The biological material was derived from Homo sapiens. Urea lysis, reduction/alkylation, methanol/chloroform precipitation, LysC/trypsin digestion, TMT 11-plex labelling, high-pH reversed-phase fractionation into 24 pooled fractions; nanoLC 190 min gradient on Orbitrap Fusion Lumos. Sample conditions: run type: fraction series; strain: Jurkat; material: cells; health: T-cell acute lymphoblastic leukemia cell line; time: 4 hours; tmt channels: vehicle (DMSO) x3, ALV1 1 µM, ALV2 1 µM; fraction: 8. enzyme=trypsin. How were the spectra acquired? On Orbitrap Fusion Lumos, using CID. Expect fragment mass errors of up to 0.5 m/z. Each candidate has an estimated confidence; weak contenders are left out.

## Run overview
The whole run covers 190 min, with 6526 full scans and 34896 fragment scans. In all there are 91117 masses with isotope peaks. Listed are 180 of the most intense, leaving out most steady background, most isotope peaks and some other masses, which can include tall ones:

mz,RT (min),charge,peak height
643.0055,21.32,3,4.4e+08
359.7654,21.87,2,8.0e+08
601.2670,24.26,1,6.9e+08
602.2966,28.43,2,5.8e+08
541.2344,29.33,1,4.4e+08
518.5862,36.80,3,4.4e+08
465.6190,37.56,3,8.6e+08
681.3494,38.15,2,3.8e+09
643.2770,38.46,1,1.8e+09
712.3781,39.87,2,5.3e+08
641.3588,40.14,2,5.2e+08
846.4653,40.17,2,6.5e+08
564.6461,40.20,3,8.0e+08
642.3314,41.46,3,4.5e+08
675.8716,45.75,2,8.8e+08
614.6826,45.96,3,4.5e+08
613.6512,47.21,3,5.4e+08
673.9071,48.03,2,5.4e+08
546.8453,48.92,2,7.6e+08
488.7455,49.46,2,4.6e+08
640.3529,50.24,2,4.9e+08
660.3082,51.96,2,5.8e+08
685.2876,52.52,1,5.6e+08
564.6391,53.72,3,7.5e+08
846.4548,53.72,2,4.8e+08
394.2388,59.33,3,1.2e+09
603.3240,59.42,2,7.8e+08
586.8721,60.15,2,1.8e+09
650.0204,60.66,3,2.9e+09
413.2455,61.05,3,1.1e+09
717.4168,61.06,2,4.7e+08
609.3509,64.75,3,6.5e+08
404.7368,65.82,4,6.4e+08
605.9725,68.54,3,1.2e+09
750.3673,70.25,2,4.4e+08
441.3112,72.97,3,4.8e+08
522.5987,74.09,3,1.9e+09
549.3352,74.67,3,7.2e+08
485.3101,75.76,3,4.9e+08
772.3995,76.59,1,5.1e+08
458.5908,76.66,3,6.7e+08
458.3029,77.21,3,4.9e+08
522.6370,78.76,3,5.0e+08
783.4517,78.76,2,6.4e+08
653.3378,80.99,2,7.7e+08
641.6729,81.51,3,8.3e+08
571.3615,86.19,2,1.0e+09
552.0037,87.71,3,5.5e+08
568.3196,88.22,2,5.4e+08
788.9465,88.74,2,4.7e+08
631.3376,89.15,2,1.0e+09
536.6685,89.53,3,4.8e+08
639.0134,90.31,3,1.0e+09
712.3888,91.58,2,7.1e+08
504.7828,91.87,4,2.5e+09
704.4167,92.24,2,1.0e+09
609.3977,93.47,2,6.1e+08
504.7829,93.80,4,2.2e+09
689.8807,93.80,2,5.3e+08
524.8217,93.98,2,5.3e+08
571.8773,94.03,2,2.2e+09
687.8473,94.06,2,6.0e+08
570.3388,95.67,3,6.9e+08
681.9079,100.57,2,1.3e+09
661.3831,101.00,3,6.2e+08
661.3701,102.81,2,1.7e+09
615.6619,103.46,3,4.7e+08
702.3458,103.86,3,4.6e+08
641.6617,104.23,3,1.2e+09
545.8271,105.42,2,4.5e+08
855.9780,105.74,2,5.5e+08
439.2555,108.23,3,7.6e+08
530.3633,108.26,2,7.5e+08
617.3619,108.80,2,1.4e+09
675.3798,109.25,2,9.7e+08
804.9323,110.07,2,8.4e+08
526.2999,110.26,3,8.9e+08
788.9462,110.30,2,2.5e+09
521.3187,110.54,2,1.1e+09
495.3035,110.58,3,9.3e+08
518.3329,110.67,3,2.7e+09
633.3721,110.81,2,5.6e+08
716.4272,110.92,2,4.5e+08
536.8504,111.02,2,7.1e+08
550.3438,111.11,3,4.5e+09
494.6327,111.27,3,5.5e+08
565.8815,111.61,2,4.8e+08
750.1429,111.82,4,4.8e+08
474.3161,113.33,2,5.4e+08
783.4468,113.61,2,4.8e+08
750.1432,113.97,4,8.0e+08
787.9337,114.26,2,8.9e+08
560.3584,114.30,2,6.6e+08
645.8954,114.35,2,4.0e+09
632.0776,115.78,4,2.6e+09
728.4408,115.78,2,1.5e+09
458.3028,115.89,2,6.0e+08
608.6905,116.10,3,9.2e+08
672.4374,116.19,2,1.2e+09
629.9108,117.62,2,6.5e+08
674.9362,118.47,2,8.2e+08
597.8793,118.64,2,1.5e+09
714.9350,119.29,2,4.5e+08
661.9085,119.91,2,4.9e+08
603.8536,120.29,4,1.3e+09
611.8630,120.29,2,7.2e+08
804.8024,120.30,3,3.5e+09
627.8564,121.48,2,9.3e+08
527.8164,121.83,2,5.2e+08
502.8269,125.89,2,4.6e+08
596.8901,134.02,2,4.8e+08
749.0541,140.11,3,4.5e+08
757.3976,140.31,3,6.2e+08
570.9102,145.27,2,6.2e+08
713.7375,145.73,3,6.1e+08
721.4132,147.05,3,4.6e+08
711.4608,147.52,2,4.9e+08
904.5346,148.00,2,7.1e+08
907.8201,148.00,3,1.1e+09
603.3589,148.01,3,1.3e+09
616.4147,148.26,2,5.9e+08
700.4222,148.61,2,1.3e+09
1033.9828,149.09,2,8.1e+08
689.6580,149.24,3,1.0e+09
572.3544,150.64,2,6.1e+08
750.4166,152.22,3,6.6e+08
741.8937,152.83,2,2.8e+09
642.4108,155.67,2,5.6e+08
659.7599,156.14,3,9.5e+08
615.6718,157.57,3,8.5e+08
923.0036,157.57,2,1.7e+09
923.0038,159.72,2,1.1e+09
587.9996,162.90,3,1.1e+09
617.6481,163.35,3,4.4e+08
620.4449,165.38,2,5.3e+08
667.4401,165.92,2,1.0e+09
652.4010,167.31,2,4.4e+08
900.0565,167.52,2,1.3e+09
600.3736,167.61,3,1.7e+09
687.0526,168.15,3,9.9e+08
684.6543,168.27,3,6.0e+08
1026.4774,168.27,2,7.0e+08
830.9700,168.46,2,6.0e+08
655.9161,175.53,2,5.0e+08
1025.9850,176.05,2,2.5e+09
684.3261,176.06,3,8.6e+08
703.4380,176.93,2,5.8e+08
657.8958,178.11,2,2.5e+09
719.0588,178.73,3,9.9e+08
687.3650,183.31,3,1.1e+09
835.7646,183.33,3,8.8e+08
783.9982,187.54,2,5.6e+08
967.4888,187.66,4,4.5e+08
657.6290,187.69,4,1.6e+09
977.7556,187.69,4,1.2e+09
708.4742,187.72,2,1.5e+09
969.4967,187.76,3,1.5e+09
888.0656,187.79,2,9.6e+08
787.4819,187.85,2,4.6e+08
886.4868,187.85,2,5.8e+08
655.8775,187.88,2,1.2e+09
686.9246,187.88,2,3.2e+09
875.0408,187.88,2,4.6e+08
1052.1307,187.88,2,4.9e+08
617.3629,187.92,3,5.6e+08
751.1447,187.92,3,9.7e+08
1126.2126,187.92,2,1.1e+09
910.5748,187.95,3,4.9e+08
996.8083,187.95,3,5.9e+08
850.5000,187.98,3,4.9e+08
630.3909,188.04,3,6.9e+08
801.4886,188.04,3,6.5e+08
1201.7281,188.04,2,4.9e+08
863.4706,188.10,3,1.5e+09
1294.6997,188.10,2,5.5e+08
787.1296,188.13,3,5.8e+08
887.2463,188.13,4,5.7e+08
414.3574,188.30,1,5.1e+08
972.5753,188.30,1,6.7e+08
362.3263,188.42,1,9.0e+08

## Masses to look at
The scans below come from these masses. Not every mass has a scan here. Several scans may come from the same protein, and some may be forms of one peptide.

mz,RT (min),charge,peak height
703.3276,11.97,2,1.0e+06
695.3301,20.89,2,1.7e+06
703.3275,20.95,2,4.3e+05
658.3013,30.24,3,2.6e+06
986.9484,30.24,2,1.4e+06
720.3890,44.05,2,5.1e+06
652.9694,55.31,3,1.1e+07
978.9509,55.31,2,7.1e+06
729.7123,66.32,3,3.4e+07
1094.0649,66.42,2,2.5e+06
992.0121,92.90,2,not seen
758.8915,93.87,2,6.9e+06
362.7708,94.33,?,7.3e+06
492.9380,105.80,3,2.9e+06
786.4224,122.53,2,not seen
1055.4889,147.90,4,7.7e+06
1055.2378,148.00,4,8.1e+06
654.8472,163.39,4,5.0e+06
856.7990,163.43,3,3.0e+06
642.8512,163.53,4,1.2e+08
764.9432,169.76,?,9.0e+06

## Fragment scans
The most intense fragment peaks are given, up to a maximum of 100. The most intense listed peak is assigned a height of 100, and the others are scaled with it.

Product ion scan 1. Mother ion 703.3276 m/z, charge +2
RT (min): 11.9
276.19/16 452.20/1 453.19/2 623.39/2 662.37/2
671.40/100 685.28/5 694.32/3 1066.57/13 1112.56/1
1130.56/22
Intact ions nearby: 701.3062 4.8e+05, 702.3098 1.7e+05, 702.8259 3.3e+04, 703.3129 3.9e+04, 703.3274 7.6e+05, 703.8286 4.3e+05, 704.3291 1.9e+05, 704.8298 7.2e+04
Assignments: y2 at 276.19, b3 at 623.39, b8 at 1130.56, b8-H2O at 1112.56, prec-H2O 2+ at 694.32
Peptide candidates:
* (tmt)-TYEM(ox)SASDTR (prob. 60%)
Protein: Differentially expressed in FDCP 6 homolog (DEF6, Q9H4E7), if the peptide is right

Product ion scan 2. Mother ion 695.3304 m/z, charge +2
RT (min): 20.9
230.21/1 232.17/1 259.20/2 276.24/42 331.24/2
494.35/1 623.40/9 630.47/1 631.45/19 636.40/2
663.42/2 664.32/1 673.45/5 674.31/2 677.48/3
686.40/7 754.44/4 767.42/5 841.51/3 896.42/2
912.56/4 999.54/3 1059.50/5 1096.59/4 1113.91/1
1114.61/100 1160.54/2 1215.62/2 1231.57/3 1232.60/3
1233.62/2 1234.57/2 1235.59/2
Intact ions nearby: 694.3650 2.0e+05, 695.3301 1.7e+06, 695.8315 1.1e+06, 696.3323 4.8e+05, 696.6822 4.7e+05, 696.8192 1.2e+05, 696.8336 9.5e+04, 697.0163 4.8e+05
Assignments: y2 at 276.24, y7 at 767.42, y9 at 1059.50, b1 at 331.24, b2 at 494.35, b3 at 623.40, b4 at 754.44, b5 at 841.51, b6 at 912.56, b7 at 999.54, b8 at 1114.61, b9 at 1215.62, y2-NH3 at 259.20, b8-H2O at 1096.59, prec-H2O 2+ at 686.40
Peptide candidates:
* (tmt)-TYEMSASDTR (prob. 99%)
Protein: Differentially expressed in FDCP 6 homolog (DEF6, Q9H4E7)

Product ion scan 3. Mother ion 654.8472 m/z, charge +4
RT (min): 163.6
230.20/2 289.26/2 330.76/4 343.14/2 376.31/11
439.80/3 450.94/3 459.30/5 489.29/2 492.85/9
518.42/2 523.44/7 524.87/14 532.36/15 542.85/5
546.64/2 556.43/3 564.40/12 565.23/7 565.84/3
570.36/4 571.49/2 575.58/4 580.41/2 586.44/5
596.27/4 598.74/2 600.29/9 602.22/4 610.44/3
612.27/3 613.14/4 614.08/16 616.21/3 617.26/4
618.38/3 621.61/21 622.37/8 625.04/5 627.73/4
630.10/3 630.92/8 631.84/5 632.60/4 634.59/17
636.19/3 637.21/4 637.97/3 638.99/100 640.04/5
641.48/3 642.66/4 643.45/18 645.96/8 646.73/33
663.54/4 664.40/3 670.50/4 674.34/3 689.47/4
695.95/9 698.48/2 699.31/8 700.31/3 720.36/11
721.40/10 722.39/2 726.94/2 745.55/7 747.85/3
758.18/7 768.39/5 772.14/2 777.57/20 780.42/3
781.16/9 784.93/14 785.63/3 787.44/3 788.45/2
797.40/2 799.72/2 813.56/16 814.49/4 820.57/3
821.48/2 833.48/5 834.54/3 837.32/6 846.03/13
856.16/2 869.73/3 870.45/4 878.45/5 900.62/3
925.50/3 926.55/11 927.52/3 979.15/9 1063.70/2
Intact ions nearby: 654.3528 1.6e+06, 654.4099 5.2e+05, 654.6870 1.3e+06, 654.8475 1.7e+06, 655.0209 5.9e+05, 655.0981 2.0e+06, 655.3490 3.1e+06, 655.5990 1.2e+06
Assignments: y1 at 376.31, y4 at 878.45, y6 2+ at 524.87, y9 2+ at 695.95, y11 2+ at 846.03, y11 3+ at 564.40, b4 at 570.36, b5 at 699.31, b7 at 926.55, b8 at 1063.70, b8 2+ at 532.36, b9 2+ at 614.08, b12 2+ at 784.93, b15 2+ at 979.15, y3-NH3 at 643.45, y10 2+ or y17 3+ at 777.57, b6 or b13 2+ at 813.56, b5 13C at 700.31, b7 13C at 927.52
Peptide candidates:
* (tmt)-GIGIENIHYLNDGLW(diox)HM(ox)K(tmt) (prob. 90%)
Protein: Malignant T-cell-amplified sequence 1 (MCTS1, Q9ULC4) (or a close relative)

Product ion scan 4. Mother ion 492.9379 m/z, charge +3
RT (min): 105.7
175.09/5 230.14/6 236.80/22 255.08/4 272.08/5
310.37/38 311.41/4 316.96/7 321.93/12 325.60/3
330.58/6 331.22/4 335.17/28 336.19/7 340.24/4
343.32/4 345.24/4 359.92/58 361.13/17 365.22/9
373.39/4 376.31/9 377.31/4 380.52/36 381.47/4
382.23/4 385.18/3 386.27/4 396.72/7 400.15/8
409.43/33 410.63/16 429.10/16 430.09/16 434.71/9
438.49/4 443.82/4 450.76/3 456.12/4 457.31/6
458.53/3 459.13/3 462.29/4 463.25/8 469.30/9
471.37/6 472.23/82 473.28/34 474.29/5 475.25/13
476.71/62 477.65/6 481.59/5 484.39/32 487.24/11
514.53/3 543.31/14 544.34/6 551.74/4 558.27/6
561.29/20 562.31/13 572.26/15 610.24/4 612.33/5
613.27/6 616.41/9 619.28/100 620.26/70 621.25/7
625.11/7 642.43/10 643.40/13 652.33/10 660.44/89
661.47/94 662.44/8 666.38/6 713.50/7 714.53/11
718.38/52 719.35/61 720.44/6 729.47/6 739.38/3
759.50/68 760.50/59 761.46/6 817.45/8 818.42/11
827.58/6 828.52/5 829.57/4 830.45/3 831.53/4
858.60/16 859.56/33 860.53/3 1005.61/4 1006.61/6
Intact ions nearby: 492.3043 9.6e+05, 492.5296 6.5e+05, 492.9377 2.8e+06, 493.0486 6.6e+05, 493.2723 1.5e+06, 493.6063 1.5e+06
Assignments: y1 at 175.09, y2 at 335.17, y3 at 472.23, y3 2+ at 236.80, y4 at 619.28, y4 2+ at 310.37, y5 at 718.38, y5 2+ at 359.92, y6 at 817.45, y6 2+ at 409.43, b3 at 561.29, b4 at 660.44, b5 at 759.50, b5 2+ at 380.52, b6 at 858.60, b7 at 1005.61, b8 2+ at 572.26, b9 2+ at 652.33, b3-H2O at 543.31, b4-H2O at 642.43, prec-H2O 3+ at 487.24, y3 13C at 473.28, b3-H2O 13C at 544.34
Peptide candidates:
* (tmt)-PFSVVVFHC(cam)R (prob. 99%)
Protein: Vacuolar protein sorting-associated protein 41 homolog (VPS41, P49754)

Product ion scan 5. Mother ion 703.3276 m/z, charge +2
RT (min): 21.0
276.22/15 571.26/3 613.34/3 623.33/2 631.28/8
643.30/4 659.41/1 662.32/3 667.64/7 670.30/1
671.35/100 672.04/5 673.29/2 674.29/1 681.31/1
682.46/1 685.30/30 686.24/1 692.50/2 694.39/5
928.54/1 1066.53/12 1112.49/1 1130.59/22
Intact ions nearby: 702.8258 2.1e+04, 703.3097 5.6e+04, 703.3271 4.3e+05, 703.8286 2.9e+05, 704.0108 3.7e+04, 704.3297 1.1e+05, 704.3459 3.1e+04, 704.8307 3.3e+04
Relative to scan 2, the neutral mass is about 15.99 Da heavier. Recurring here: scan 2's y2. Moved by the same mass: that scan's b6 to 928.54, b8 to 1130.59.
Assignments: y2 at 276.22, b6 at 928.54, b8 at 1130.59, prec-H2O 2+ at 694.39
Peptide candidates:
* (tmt)-TYEM(ox)SASDTR (prob. 90%)
Protein: Differentially expressed in FDCP 6 homolog (DEF6, Q9H4E7)

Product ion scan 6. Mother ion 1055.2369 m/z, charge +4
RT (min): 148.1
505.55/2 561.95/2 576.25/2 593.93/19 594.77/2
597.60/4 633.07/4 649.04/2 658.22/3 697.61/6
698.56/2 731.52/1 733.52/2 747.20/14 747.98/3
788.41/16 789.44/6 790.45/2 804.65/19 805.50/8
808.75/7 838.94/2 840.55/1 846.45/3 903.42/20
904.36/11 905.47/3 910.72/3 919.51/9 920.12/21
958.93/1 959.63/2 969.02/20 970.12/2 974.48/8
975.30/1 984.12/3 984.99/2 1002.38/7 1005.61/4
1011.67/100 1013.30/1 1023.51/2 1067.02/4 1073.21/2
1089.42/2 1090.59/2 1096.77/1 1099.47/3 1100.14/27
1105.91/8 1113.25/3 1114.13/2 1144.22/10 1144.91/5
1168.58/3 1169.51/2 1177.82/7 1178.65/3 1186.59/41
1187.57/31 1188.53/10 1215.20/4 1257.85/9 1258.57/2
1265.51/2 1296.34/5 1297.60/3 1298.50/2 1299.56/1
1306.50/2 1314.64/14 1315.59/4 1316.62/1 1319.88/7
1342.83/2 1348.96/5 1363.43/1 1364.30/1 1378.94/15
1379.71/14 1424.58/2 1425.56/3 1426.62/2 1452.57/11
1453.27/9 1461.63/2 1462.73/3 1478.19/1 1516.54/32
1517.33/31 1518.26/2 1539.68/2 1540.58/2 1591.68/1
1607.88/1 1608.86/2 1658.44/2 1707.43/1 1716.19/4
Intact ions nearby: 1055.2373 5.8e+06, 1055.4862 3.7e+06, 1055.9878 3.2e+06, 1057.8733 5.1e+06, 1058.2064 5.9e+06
Assignments: y5 at 576.25, y7 at 788.41, y8 at 903.42, y9 at 1002.38, y10 at 1089.42, y11 at 1186.59, y11 2+ at 593.93, y13 at 1462.73, b6 at 846.45, b10 2+ at 633.07, b11 2+ at 697.61, b12 2+ at 747.20, b13 2+ at 804.65, b16 2+ at 984.12, b18 2+ at 1113.25, b19 2+ at 1177.82, b22 2+ at 1378.94, b22 3+ at 919.51, b23 2+ at 1452.57, b24 2+ at 1516.54, b24 3+ at 1011.67, b27 2+ at 1658.44, b28 3+ at 1144.22, y7 13C at 789.44, y8 13C at 904.36, y10 13C at 1090.59, y11 13C at 1187.57
Peptide candidates:
* (tmt)-HLATGHYLAAEVDPDFEEEC(cam)LEFQ(deam)PSVDPDQDASR (prob. 70%)
* (tmt)-HLATGHYLAAEVDPDFEEEC(cam)LEFQPSVDPDQDASR with an M+1 precursor (prob. 25%)
The extra dalton could be deamidation or an isotope peak.
Protein: Inositol 1,4,5-trisphosphate-gated calcium channel ITPR1 (ITPR1, Q14643)

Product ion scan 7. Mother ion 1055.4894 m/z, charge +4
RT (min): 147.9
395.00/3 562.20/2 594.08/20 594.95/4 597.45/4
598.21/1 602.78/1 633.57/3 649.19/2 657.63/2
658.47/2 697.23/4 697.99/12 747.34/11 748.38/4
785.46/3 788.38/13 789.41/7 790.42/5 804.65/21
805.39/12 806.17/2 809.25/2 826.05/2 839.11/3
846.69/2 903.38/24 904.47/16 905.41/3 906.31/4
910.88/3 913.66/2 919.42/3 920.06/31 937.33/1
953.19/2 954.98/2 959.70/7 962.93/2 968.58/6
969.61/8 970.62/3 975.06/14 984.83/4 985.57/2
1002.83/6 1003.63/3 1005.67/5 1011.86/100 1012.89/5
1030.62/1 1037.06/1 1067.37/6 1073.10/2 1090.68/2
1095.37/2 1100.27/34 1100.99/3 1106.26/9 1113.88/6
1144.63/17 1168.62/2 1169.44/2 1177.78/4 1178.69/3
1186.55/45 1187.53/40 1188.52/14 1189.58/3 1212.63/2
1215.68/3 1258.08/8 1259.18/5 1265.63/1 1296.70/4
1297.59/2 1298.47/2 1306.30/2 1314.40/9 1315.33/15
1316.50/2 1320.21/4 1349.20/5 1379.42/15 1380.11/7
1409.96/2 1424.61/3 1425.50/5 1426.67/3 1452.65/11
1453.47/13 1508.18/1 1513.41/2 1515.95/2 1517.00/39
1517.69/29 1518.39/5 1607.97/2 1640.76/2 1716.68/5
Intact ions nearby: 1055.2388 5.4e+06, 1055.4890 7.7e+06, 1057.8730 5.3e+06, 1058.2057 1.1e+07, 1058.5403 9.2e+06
Assignments: y7 at 788.38, y8 at 903.38, y11 at 1186.55, y11 2+ at 594.08, b9 2+ at 597.45, b12 2+ at 747.34, b13 at 1607.97, b13 2+ at 804.65, b19 2+ at 1177.78, b23 2+ at 1452.65, b16-H2O 2+ at 975.06, b21 2+ or y12 at 1314.40, y7 13C at 789.41, y8 13C at 904.47, y11 13C at 1187.53
Peptide candidates:
* (tmt)-HLATGHYLAAEVDPDFEEEC(cam)LEFQPSVDPDQDASR with an M+2 precursor (prob. 90%)
Protein: Inositol 1,4,5-trisphosphate-gated calcium channel ITPR1 (ITPR1, Q14643)

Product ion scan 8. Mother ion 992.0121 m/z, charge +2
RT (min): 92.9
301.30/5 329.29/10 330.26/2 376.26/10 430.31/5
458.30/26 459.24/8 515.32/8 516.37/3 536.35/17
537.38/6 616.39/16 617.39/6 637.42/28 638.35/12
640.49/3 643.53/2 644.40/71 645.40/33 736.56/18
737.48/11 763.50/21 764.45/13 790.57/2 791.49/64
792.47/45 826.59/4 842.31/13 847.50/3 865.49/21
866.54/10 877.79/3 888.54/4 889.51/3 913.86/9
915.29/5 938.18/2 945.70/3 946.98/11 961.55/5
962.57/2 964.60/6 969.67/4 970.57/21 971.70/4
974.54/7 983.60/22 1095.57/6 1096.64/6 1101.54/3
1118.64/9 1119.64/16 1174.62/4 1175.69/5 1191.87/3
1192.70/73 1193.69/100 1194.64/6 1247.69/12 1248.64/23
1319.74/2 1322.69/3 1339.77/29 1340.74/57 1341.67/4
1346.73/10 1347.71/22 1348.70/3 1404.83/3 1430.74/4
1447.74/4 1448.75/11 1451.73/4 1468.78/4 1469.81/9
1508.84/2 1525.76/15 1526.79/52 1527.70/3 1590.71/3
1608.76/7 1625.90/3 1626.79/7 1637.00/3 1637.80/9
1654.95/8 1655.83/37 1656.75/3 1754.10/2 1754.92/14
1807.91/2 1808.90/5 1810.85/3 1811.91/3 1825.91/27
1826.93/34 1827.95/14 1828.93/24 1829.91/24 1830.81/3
Assignments: y1 at 376.26, y2 at 536.35, y3 at 637.42, y4 at 736.56, y5 at 865.49, y7 at 1095.57, y8 at 1192.70, y9 at 1339.77, y10 at 1468.78, y11 at 1525.76, y12 at 1654.95, b1 at 329.29, b2 at 458.30, b3 at 515.32, b4 at 644.40, b5 at 791.49, b6 at 888.54, b8 at 1118.64, b9 at 1247.69, b10 at 1346.73, b11 at 1447.74, y5-H2O at 847.50, y8-H2O at 1174.62, y8-NH3 at 1175.69, y9-NH3 at 1322.69, y10-NH3 at 1451.73, y11-NH3 at 1508.84, y12-NH3 at 1637.80, a1 at 301.30, a2 at 430.31, a4 at 616.39, a7 at 961.55, a5 or y11 2+ at 763.50, b2 13C at 459.24, b3 13C at 516.37, y2 13C at 537.38, y3 13C at 638.35, b4 13C at 645.40, y5 13C at 866.54, b6 13C at 889.51
Peptide candidates:
* (tmt)-VEGEFPTEEVTC(cam)K(tmt) (prob. 99%)
Protein: Pseudouridylate synthase RPUSD2 (RPUSD2, Q8IZ73)

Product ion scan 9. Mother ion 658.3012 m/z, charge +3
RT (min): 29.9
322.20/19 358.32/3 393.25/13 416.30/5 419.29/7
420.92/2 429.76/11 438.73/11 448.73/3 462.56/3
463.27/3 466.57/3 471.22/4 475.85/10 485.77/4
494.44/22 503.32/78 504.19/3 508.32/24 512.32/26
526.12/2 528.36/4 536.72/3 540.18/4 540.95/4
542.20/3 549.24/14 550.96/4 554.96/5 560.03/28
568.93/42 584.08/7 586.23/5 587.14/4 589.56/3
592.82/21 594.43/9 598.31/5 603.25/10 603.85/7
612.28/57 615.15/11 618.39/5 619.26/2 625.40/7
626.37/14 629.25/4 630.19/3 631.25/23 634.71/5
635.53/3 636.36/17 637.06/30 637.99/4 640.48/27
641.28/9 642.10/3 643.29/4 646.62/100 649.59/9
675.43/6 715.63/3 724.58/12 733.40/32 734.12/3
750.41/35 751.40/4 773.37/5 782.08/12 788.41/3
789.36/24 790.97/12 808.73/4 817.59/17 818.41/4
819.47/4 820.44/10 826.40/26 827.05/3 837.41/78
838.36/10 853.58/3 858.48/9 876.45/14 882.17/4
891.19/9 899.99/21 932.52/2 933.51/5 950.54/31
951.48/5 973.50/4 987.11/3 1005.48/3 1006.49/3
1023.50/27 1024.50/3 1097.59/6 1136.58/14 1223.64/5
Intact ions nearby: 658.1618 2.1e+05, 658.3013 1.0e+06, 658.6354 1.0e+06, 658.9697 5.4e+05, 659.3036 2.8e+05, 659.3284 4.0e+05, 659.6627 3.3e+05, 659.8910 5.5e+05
Assignments: y2 at 322.20, y3 at 393.25, y4 at 508.32, y5 at 636.36, y6 at 750.41, y7 at 837.41, y8 at 950.54, y8 2+ at 475.85, y9 at 1097.59, y9 2+ at 549.24, y10 2+ at 592.82, b2 at 416.30, b3 at 503.32, b5 at 675.43, b6 at 789.36, b7 at 876.45, b8 at 1023.50, b8 2+ at 512.32, b9 at 1136.58, b9 2+ at 568.93, b10 at 1223.64, b10 2+ at 612.28, b12 2+ at 733.40, b13 2+ at 790.97, b14 2+ at 826.40, b15 2+ at 899.99, y7-H2O at 819.47, y7-NH3 at 820.44, b7-H2O at 858.48, b8-H2O at 1005.48, b9-H2O 2+ at 560.03, b12-H2O 2+ at 724.58, b13-H2O 2+ at 782.08, b14-H2O 2+ at 817.59, b3 13C at 504.19, y6 13C at 751.40, y7 13C at 838.36, y8 13C at 951.48, b8 13C at 1024.50
Peptide candidates:
* (tmt)-ADSN(deam)GNSM(ox)LSNQDAFR (prob. 90%)
Protein: Differentially expressed in FDCP 6 homolog (DEF6, Q9H4E7)

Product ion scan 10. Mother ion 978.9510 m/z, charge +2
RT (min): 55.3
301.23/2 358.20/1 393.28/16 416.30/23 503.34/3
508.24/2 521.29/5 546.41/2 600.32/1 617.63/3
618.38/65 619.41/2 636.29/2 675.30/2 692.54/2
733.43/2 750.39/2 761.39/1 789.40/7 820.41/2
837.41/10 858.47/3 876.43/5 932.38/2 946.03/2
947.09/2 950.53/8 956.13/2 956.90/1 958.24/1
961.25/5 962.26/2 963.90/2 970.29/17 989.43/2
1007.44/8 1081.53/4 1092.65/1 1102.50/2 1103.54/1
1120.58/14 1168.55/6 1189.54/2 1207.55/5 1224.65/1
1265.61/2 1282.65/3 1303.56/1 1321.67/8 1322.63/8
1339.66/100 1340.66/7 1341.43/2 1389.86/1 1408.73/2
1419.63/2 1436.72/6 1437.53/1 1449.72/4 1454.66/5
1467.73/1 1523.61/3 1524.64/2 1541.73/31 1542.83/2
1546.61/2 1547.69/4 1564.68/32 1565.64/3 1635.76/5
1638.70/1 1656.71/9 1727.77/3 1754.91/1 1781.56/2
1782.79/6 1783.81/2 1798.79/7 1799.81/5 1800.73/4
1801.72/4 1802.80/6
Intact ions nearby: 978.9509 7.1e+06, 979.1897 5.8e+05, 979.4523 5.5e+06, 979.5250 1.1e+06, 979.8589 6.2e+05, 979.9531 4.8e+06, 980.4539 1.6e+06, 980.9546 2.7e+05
Relative to scan 9, this peptide measures about 15.99 Da lighter. The peaks in common include scan 9's b5, b6, b7, y3, y4, y6, y7 and y8. Shifted by that mass: scan 9's b8 to 1007.44, b9 to 1120.58, b10 to 1207.55, y9 to 1081.53.
Assignments: y3 at 393.28, y4 at 508.24, y6 at 750.39, y7 at 837.41, y8 at 950.53, y9 at 1081.53, y10 at 1168.55, y11 at 1282.65, y12 at 1339.66, y13 at 1454.66, y14 at 1541.73, y15 at 1656.71, b1 at 301.23, b2 at 416.30, b3 at 503.34, b4 at 618.38, b5 at 675.30, b6 at 789.40, b7 at 876.43, b8 at 1007.44, b9 at 1120.58, b10 at 1207.55, b12 at 1449.72, b13 at 1564.68, b14 at 1635.76, b15 at 1782.79, y11-NH3 at 1265.61, y12-NH3 at 1322.63, y13-H2O at 1436.72, y14-H2O at 1523.61, b4-H2O at 600.32, b7-H2O at 858.47, b8-H2O at 989.43, b9-H2O at 1102.50, b10-H2O at 1189.54, b13-NH3 at 1547.69, prec-H2O 2+ at 970.29, y12 13C at 1340.66, y13-H2O 13C at 1437.53, y14 13C at 1542.83, b13 13C at 1565.64, b15 13C at 1783.81
Peptide candidates:
* (tmt)-ADSN(deam)GNSMLSNQDAFR (prob. 99%)
Protein: Differentially expressed in FDCP 6 homolog (DEF6, Q9H4E7)

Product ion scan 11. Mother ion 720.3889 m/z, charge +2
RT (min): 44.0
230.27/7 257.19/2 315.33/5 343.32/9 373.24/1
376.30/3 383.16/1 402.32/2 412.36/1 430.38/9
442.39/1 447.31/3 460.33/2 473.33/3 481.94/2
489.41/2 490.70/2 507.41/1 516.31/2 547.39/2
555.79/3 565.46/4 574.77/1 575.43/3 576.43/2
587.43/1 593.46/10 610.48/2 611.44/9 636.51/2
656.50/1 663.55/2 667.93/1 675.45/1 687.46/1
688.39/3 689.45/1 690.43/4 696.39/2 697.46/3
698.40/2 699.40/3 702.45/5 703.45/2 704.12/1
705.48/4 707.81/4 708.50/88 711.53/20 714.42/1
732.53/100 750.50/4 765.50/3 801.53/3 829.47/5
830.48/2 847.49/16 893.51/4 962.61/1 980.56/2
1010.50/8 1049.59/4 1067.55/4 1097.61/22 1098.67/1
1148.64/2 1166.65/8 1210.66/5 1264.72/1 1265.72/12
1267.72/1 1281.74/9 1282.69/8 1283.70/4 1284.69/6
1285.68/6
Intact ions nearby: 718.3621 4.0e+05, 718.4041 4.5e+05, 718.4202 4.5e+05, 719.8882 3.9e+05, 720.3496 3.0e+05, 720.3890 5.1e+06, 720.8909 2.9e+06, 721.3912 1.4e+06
Assignments: y4 at 460.33, y5 at 547.39, y7 at 732.53, y8 at 847.49, y9 at 1010.50, y10 at 1097.61, b1 at 343.32, b2 at 430.38, b3 at 593.46, b4 at 708.50, b5 at 765.50, b6 at 893.51, b7 at 980.56, b8 at 1067.55, b9 at 1166.65, b10 at 1265.72, y8-H2O at 829.47, b3-H2O at 575.43, b4-H2O at 690.43, b8-H2O at 1049.59, b9-H2O at 1148.64, a1 at 315.33, a3 at 565.46, prec-H2O 2+ at 711.53, b3-H2O 13C at 576.43, y10 13C at 1098.67
Peptide candidates:
* (tmt)-LSYN(deam)GQSSVVR (prob. 99%)
Protein: Pseudouridylate synthase RPUSD2 (RPUSD2, Q8IZ73)

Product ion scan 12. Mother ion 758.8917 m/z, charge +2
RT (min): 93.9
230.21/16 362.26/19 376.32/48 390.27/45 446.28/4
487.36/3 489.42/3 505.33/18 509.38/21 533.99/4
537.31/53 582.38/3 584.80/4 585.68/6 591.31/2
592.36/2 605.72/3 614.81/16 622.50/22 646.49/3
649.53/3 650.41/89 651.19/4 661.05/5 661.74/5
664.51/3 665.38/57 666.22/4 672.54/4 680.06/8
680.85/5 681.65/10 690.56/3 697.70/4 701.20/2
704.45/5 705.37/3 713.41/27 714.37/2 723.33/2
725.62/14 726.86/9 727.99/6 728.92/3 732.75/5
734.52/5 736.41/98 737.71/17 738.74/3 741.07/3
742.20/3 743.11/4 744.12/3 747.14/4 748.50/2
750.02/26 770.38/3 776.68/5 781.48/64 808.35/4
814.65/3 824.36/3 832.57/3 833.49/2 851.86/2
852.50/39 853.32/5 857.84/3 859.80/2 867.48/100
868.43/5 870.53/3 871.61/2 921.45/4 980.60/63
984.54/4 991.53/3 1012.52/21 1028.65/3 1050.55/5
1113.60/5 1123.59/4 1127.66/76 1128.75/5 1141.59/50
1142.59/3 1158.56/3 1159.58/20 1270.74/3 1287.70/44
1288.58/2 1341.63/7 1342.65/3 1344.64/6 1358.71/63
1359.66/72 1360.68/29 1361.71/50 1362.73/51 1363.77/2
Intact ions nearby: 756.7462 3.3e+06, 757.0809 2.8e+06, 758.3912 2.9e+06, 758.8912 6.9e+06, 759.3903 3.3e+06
Assignments: y1 at 376.32, y2 at 505.33, y3 at 665.38, y4 at 736.41, y5 at 867.48, y6 at 980.60, y7 at 1127.66, b1 at 390.27, b2 at 537.31, b3 at 650.41, b4 at 781.48, b5 at 852.50, b6 at 1012.52, b7 at 1141.59, y2-H2O at 487.36, b7-H2O at 1123.59, a1 at 362.26, a2 at 509.38, a3 at 622.50, a6 at 984.54, a7 at 1113.60, prec-H2O 2+ at 750.02, y3 13C at 666.22, b5 13C at 853.32, y5 13C at 868.43, y7 13C at 1128.75, b7 13C at 1142.59
Peptide candidates:
* (tmt)-C(cam)FLMAC(cam)EK(tmt) (prob. 99%)
Protein: Cytochrome c oxidase assembly factor 7 (COA7, Q96BR5)

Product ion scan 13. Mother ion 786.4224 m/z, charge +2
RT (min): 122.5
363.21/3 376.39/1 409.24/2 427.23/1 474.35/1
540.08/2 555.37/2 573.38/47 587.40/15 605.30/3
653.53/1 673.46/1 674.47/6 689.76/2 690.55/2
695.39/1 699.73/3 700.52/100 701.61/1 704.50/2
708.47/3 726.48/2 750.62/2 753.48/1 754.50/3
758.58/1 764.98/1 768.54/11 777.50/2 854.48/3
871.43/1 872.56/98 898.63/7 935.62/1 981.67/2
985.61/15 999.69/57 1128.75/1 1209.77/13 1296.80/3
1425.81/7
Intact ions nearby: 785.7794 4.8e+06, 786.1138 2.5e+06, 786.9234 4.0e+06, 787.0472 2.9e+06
Assignments: y3 at 363.21, y5 at 573.38, y6 at 674.47, y8 at 872.56, y9 at 985.61, b2 at 474.35, b3 at 587.40, b4 at 700.52, b6 at 898.63, b7 at 999.69, b9 at 1209.77, b10 at 1296.80, b11 at 1425.81, y8-H2O at 854.48, b7-H2O at 981.67, prec-H2O 2+ at 777.50, b4 13C at 701.61
Peptide candidates:
* (tmt)-DEILPTTPISEQ (prob. 99%)
Protein: Small ribosomal subunit protein uS3 (RPS3, P23396)

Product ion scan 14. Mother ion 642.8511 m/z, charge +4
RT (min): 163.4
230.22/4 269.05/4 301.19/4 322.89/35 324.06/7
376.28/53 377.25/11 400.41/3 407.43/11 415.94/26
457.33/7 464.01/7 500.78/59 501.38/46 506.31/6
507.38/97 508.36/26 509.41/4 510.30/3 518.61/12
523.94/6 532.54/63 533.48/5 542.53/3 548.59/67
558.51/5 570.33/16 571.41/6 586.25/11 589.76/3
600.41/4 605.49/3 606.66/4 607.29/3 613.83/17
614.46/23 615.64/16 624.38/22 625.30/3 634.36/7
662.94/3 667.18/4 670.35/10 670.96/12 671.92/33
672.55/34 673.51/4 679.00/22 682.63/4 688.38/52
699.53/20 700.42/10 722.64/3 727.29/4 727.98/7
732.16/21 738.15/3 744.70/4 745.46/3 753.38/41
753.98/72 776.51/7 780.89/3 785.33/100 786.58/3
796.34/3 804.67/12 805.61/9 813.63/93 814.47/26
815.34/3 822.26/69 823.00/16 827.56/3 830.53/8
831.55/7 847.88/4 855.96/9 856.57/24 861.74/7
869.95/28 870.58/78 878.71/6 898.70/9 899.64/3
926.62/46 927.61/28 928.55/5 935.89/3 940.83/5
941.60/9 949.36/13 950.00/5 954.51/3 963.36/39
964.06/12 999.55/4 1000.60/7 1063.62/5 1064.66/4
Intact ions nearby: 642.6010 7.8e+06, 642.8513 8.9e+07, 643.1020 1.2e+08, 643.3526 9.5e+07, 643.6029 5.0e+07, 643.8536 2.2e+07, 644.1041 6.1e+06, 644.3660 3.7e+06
Against scan 3, this peptide measures about 47.98 Da lighter. Recurring here: that scan's b4, b5, b7, b8, b8 2+, b9 2+, b12 2+ and y1. Moved by the same mass, divided by the ion's charge: scan 3's y4 to 830.53, y9 2+ to 671.92, y11 2+ to 822.26, y11 3+ to 548.59.
Assignments: y1 at 376.28, y2 at 507.38, y3 2+ at 322.89, y4 at 830.53, y4 2+ at 415.94, y6 at 1000.60, y9 2+ at 671.92, y10 2+ at 753.38, y11 2+ at 822.26, y11 3+ at 548.59, y12 2+ at 878.71, y12 3+ at 586.25, y13 3+ at 624.38, b2 at 400.41, b3 at 457.33, b4 at 570.33, b5 at 699.53, b7 at 926.62, b8 at 1063.62, b8 2+ at 532.54, b9 2+ at 613.83, b10 2+ at 670.35, b12 2+ at 785.33, b15 2+ at 963.36, b16 3+ at 688.38, b13-H2O 2+ at 804.67, a7 at 898.70, b13 2+ or b6 at 813.63, y1 13C at 377.25, y2 13C at 508.36, b4 13C at 571.41, b5 13C at 700.42, b7 13C at 927.61
Peptide candidates:
* (tmt)-GIGIENIHYLNDGLWHMK(tmt) (prob. 99%)
Protein: Malignant T-cell-amplified sequence 1 (MCTS1, Q9ULC4) (or a close relative)

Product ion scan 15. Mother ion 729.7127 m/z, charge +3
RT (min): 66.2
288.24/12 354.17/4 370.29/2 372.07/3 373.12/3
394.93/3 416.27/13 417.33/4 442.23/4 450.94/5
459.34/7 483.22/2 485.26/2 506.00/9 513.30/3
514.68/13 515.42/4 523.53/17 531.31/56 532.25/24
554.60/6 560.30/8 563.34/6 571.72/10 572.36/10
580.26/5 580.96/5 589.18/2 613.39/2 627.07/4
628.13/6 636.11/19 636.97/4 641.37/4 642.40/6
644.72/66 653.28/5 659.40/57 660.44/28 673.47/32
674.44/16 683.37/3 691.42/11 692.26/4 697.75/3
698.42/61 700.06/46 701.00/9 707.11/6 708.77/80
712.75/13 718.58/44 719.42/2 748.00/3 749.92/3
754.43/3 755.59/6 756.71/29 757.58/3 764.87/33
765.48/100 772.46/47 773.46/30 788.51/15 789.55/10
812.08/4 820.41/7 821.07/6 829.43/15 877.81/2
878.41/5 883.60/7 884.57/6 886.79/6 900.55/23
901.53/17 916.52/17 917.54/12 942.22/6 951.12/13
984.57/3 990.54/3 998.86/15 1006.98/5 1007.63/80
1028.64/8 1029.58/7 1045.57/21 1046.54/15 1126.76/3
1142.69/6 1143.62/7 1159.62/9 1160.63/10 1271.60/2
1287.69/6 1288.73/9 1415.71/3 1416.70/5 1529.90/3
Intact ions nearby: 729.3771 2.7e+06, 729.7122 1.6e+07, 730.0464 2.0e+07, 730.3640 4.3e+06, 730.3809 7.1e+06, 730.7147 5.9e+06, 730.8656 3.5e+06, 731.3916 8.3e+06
Assignments: y2 at 288.24, y3 at 416.27, y4 at 531.31, y5 at 659.40, y6 at 772.46, y7 at 900.55, y8 at 1028.64, y8 2+ at 514.68, y9 at 1142.69, y10 at 1271.60, b2 at 459.34, b3 at 560.30, b4 at 673.47, b5 at 788.51, b6 at 916.52, b7 at 1045.57, b7 2+ at 523.53, b8 at 1159.62, b9 at 1287.69, b9 2+ at 644.72, b10 at 1415.71, b10 2+ at 708.77, b11 2+ at 764.87, y4-H2O at 513.30, y5-H2O at 641.37, y6-H2O at 754.43, y8-H2O 2+ at 506.00, y11-H2O 2+ at 691.42, b2-NH3 at 442.23, y3 13C at 417.33, y4 13C at 532.25, y5 13C at 660.44, b4 13C at 674.44, y6 13C at 773.46, y7 13C at 901.53, b6 13C at 917.54, b7 13C at 1046.54
Peptide candidates:
* (tmt)-TQTLDQENQQLQDQLR (prob. 99%)
Protein: Kinesin-like protein KIFC1 (KIFC1, Q9BW19)

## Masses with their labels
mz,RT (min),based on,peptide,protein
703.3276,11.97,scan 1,(tmt)-TYEM(ox)SASDTR (uncertain),"DEF6, if the peptide is right"
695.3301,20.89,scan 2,(tmt)-TYEMSASDTR,DEF6
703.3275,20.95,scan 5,(tmt)-TYEM(ox)SASDTR,DEF6
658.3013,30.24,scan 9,(tmt)-ADSN(deam)GNSM(ox)LSNQDAFR,DEF6
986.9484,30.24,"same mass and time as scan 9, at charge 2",(tmt)-ADSN(deam)GNSM(ox)LSNQDAFR,DEF6
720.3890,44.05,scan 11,(tmt)-LSYN(deam)GQSSVVR,RPUSD2
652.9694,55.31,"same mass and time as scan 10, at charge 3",(tmt)-ADSN(deam)GNSMLSNQDAFR,DEF6
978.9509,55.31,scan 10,(tmt)-ADSN(deam)GNSMLSNQDAFR,DEF6
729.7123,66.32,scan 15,(tmt)-TQTLDQENQQLQDQLR,KIFC1
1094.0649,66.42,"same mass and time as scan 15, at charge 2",(tmt)-TQTLDQENQQLQDQLR,KIFC1
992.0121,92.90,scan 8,(tmt)-VEGEFPTEEVTC(cam)K(tmt),RPUSD2
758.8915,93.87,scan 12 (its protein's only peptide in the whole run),(tmt)-C(cam)FLMAC(cam)EK(tmt),COA7 (rests on one peptide)
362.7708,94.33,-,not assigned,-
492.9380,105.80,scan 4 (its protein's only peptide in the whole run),(tmt)-PFSVVVFHC(cam)R,VPS41 (rests on one peptide)
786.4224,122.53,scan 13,(tmt)-DEILPTTPISEQ,RPS3
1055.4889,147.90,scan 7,(tmt)-HLATGHYLAAEVDPDFEEEC(cam)LEFQPSVDPDQDASR with an M+2 precursor,ITPR1
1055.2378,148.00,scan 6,(tmt)-HLATGHYLAAEVDPDFEEEC(cam)LEFQ(deam)PSVDPDQDASR (uncertain),ITPR1
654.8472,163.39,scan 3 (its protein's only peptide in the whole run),(tmt)-GIGIENIHYLNDGLW(diox)HM(ox)K(tmt),MCTS1 (or a close relative) (rests on one peptide)
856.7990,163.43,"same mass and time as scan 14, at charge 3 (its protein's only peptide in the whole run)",(tmt)-GIGIENIHYLNDGLWHMK(tmt),MCTS1 (or a close relative) (rests on one peptide)
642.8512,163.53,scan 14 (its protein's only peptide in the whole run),(tmt)-GIGIENIHYLNDGLWHMK(tmt),MCTS1 (or a close relative) (rests on one peptide)
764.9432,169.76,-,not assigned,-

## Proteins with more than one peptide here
- Scans 2, 5, 9 and 10: 2 peptides of Differentially expressed in FDCP 6 homolog (DEF6, Q9H4E7). These scans cover residues 105-120 and 289-298 of its 631 residues. Scan 1 may belong here too.
- Scans 8 and 11: 2 peptides of Pseudouridylate synthase RPUSD2 (RPUSD2, Q8IZ73). These scans cover residues 310-322 and 351-361 of its 545 residues.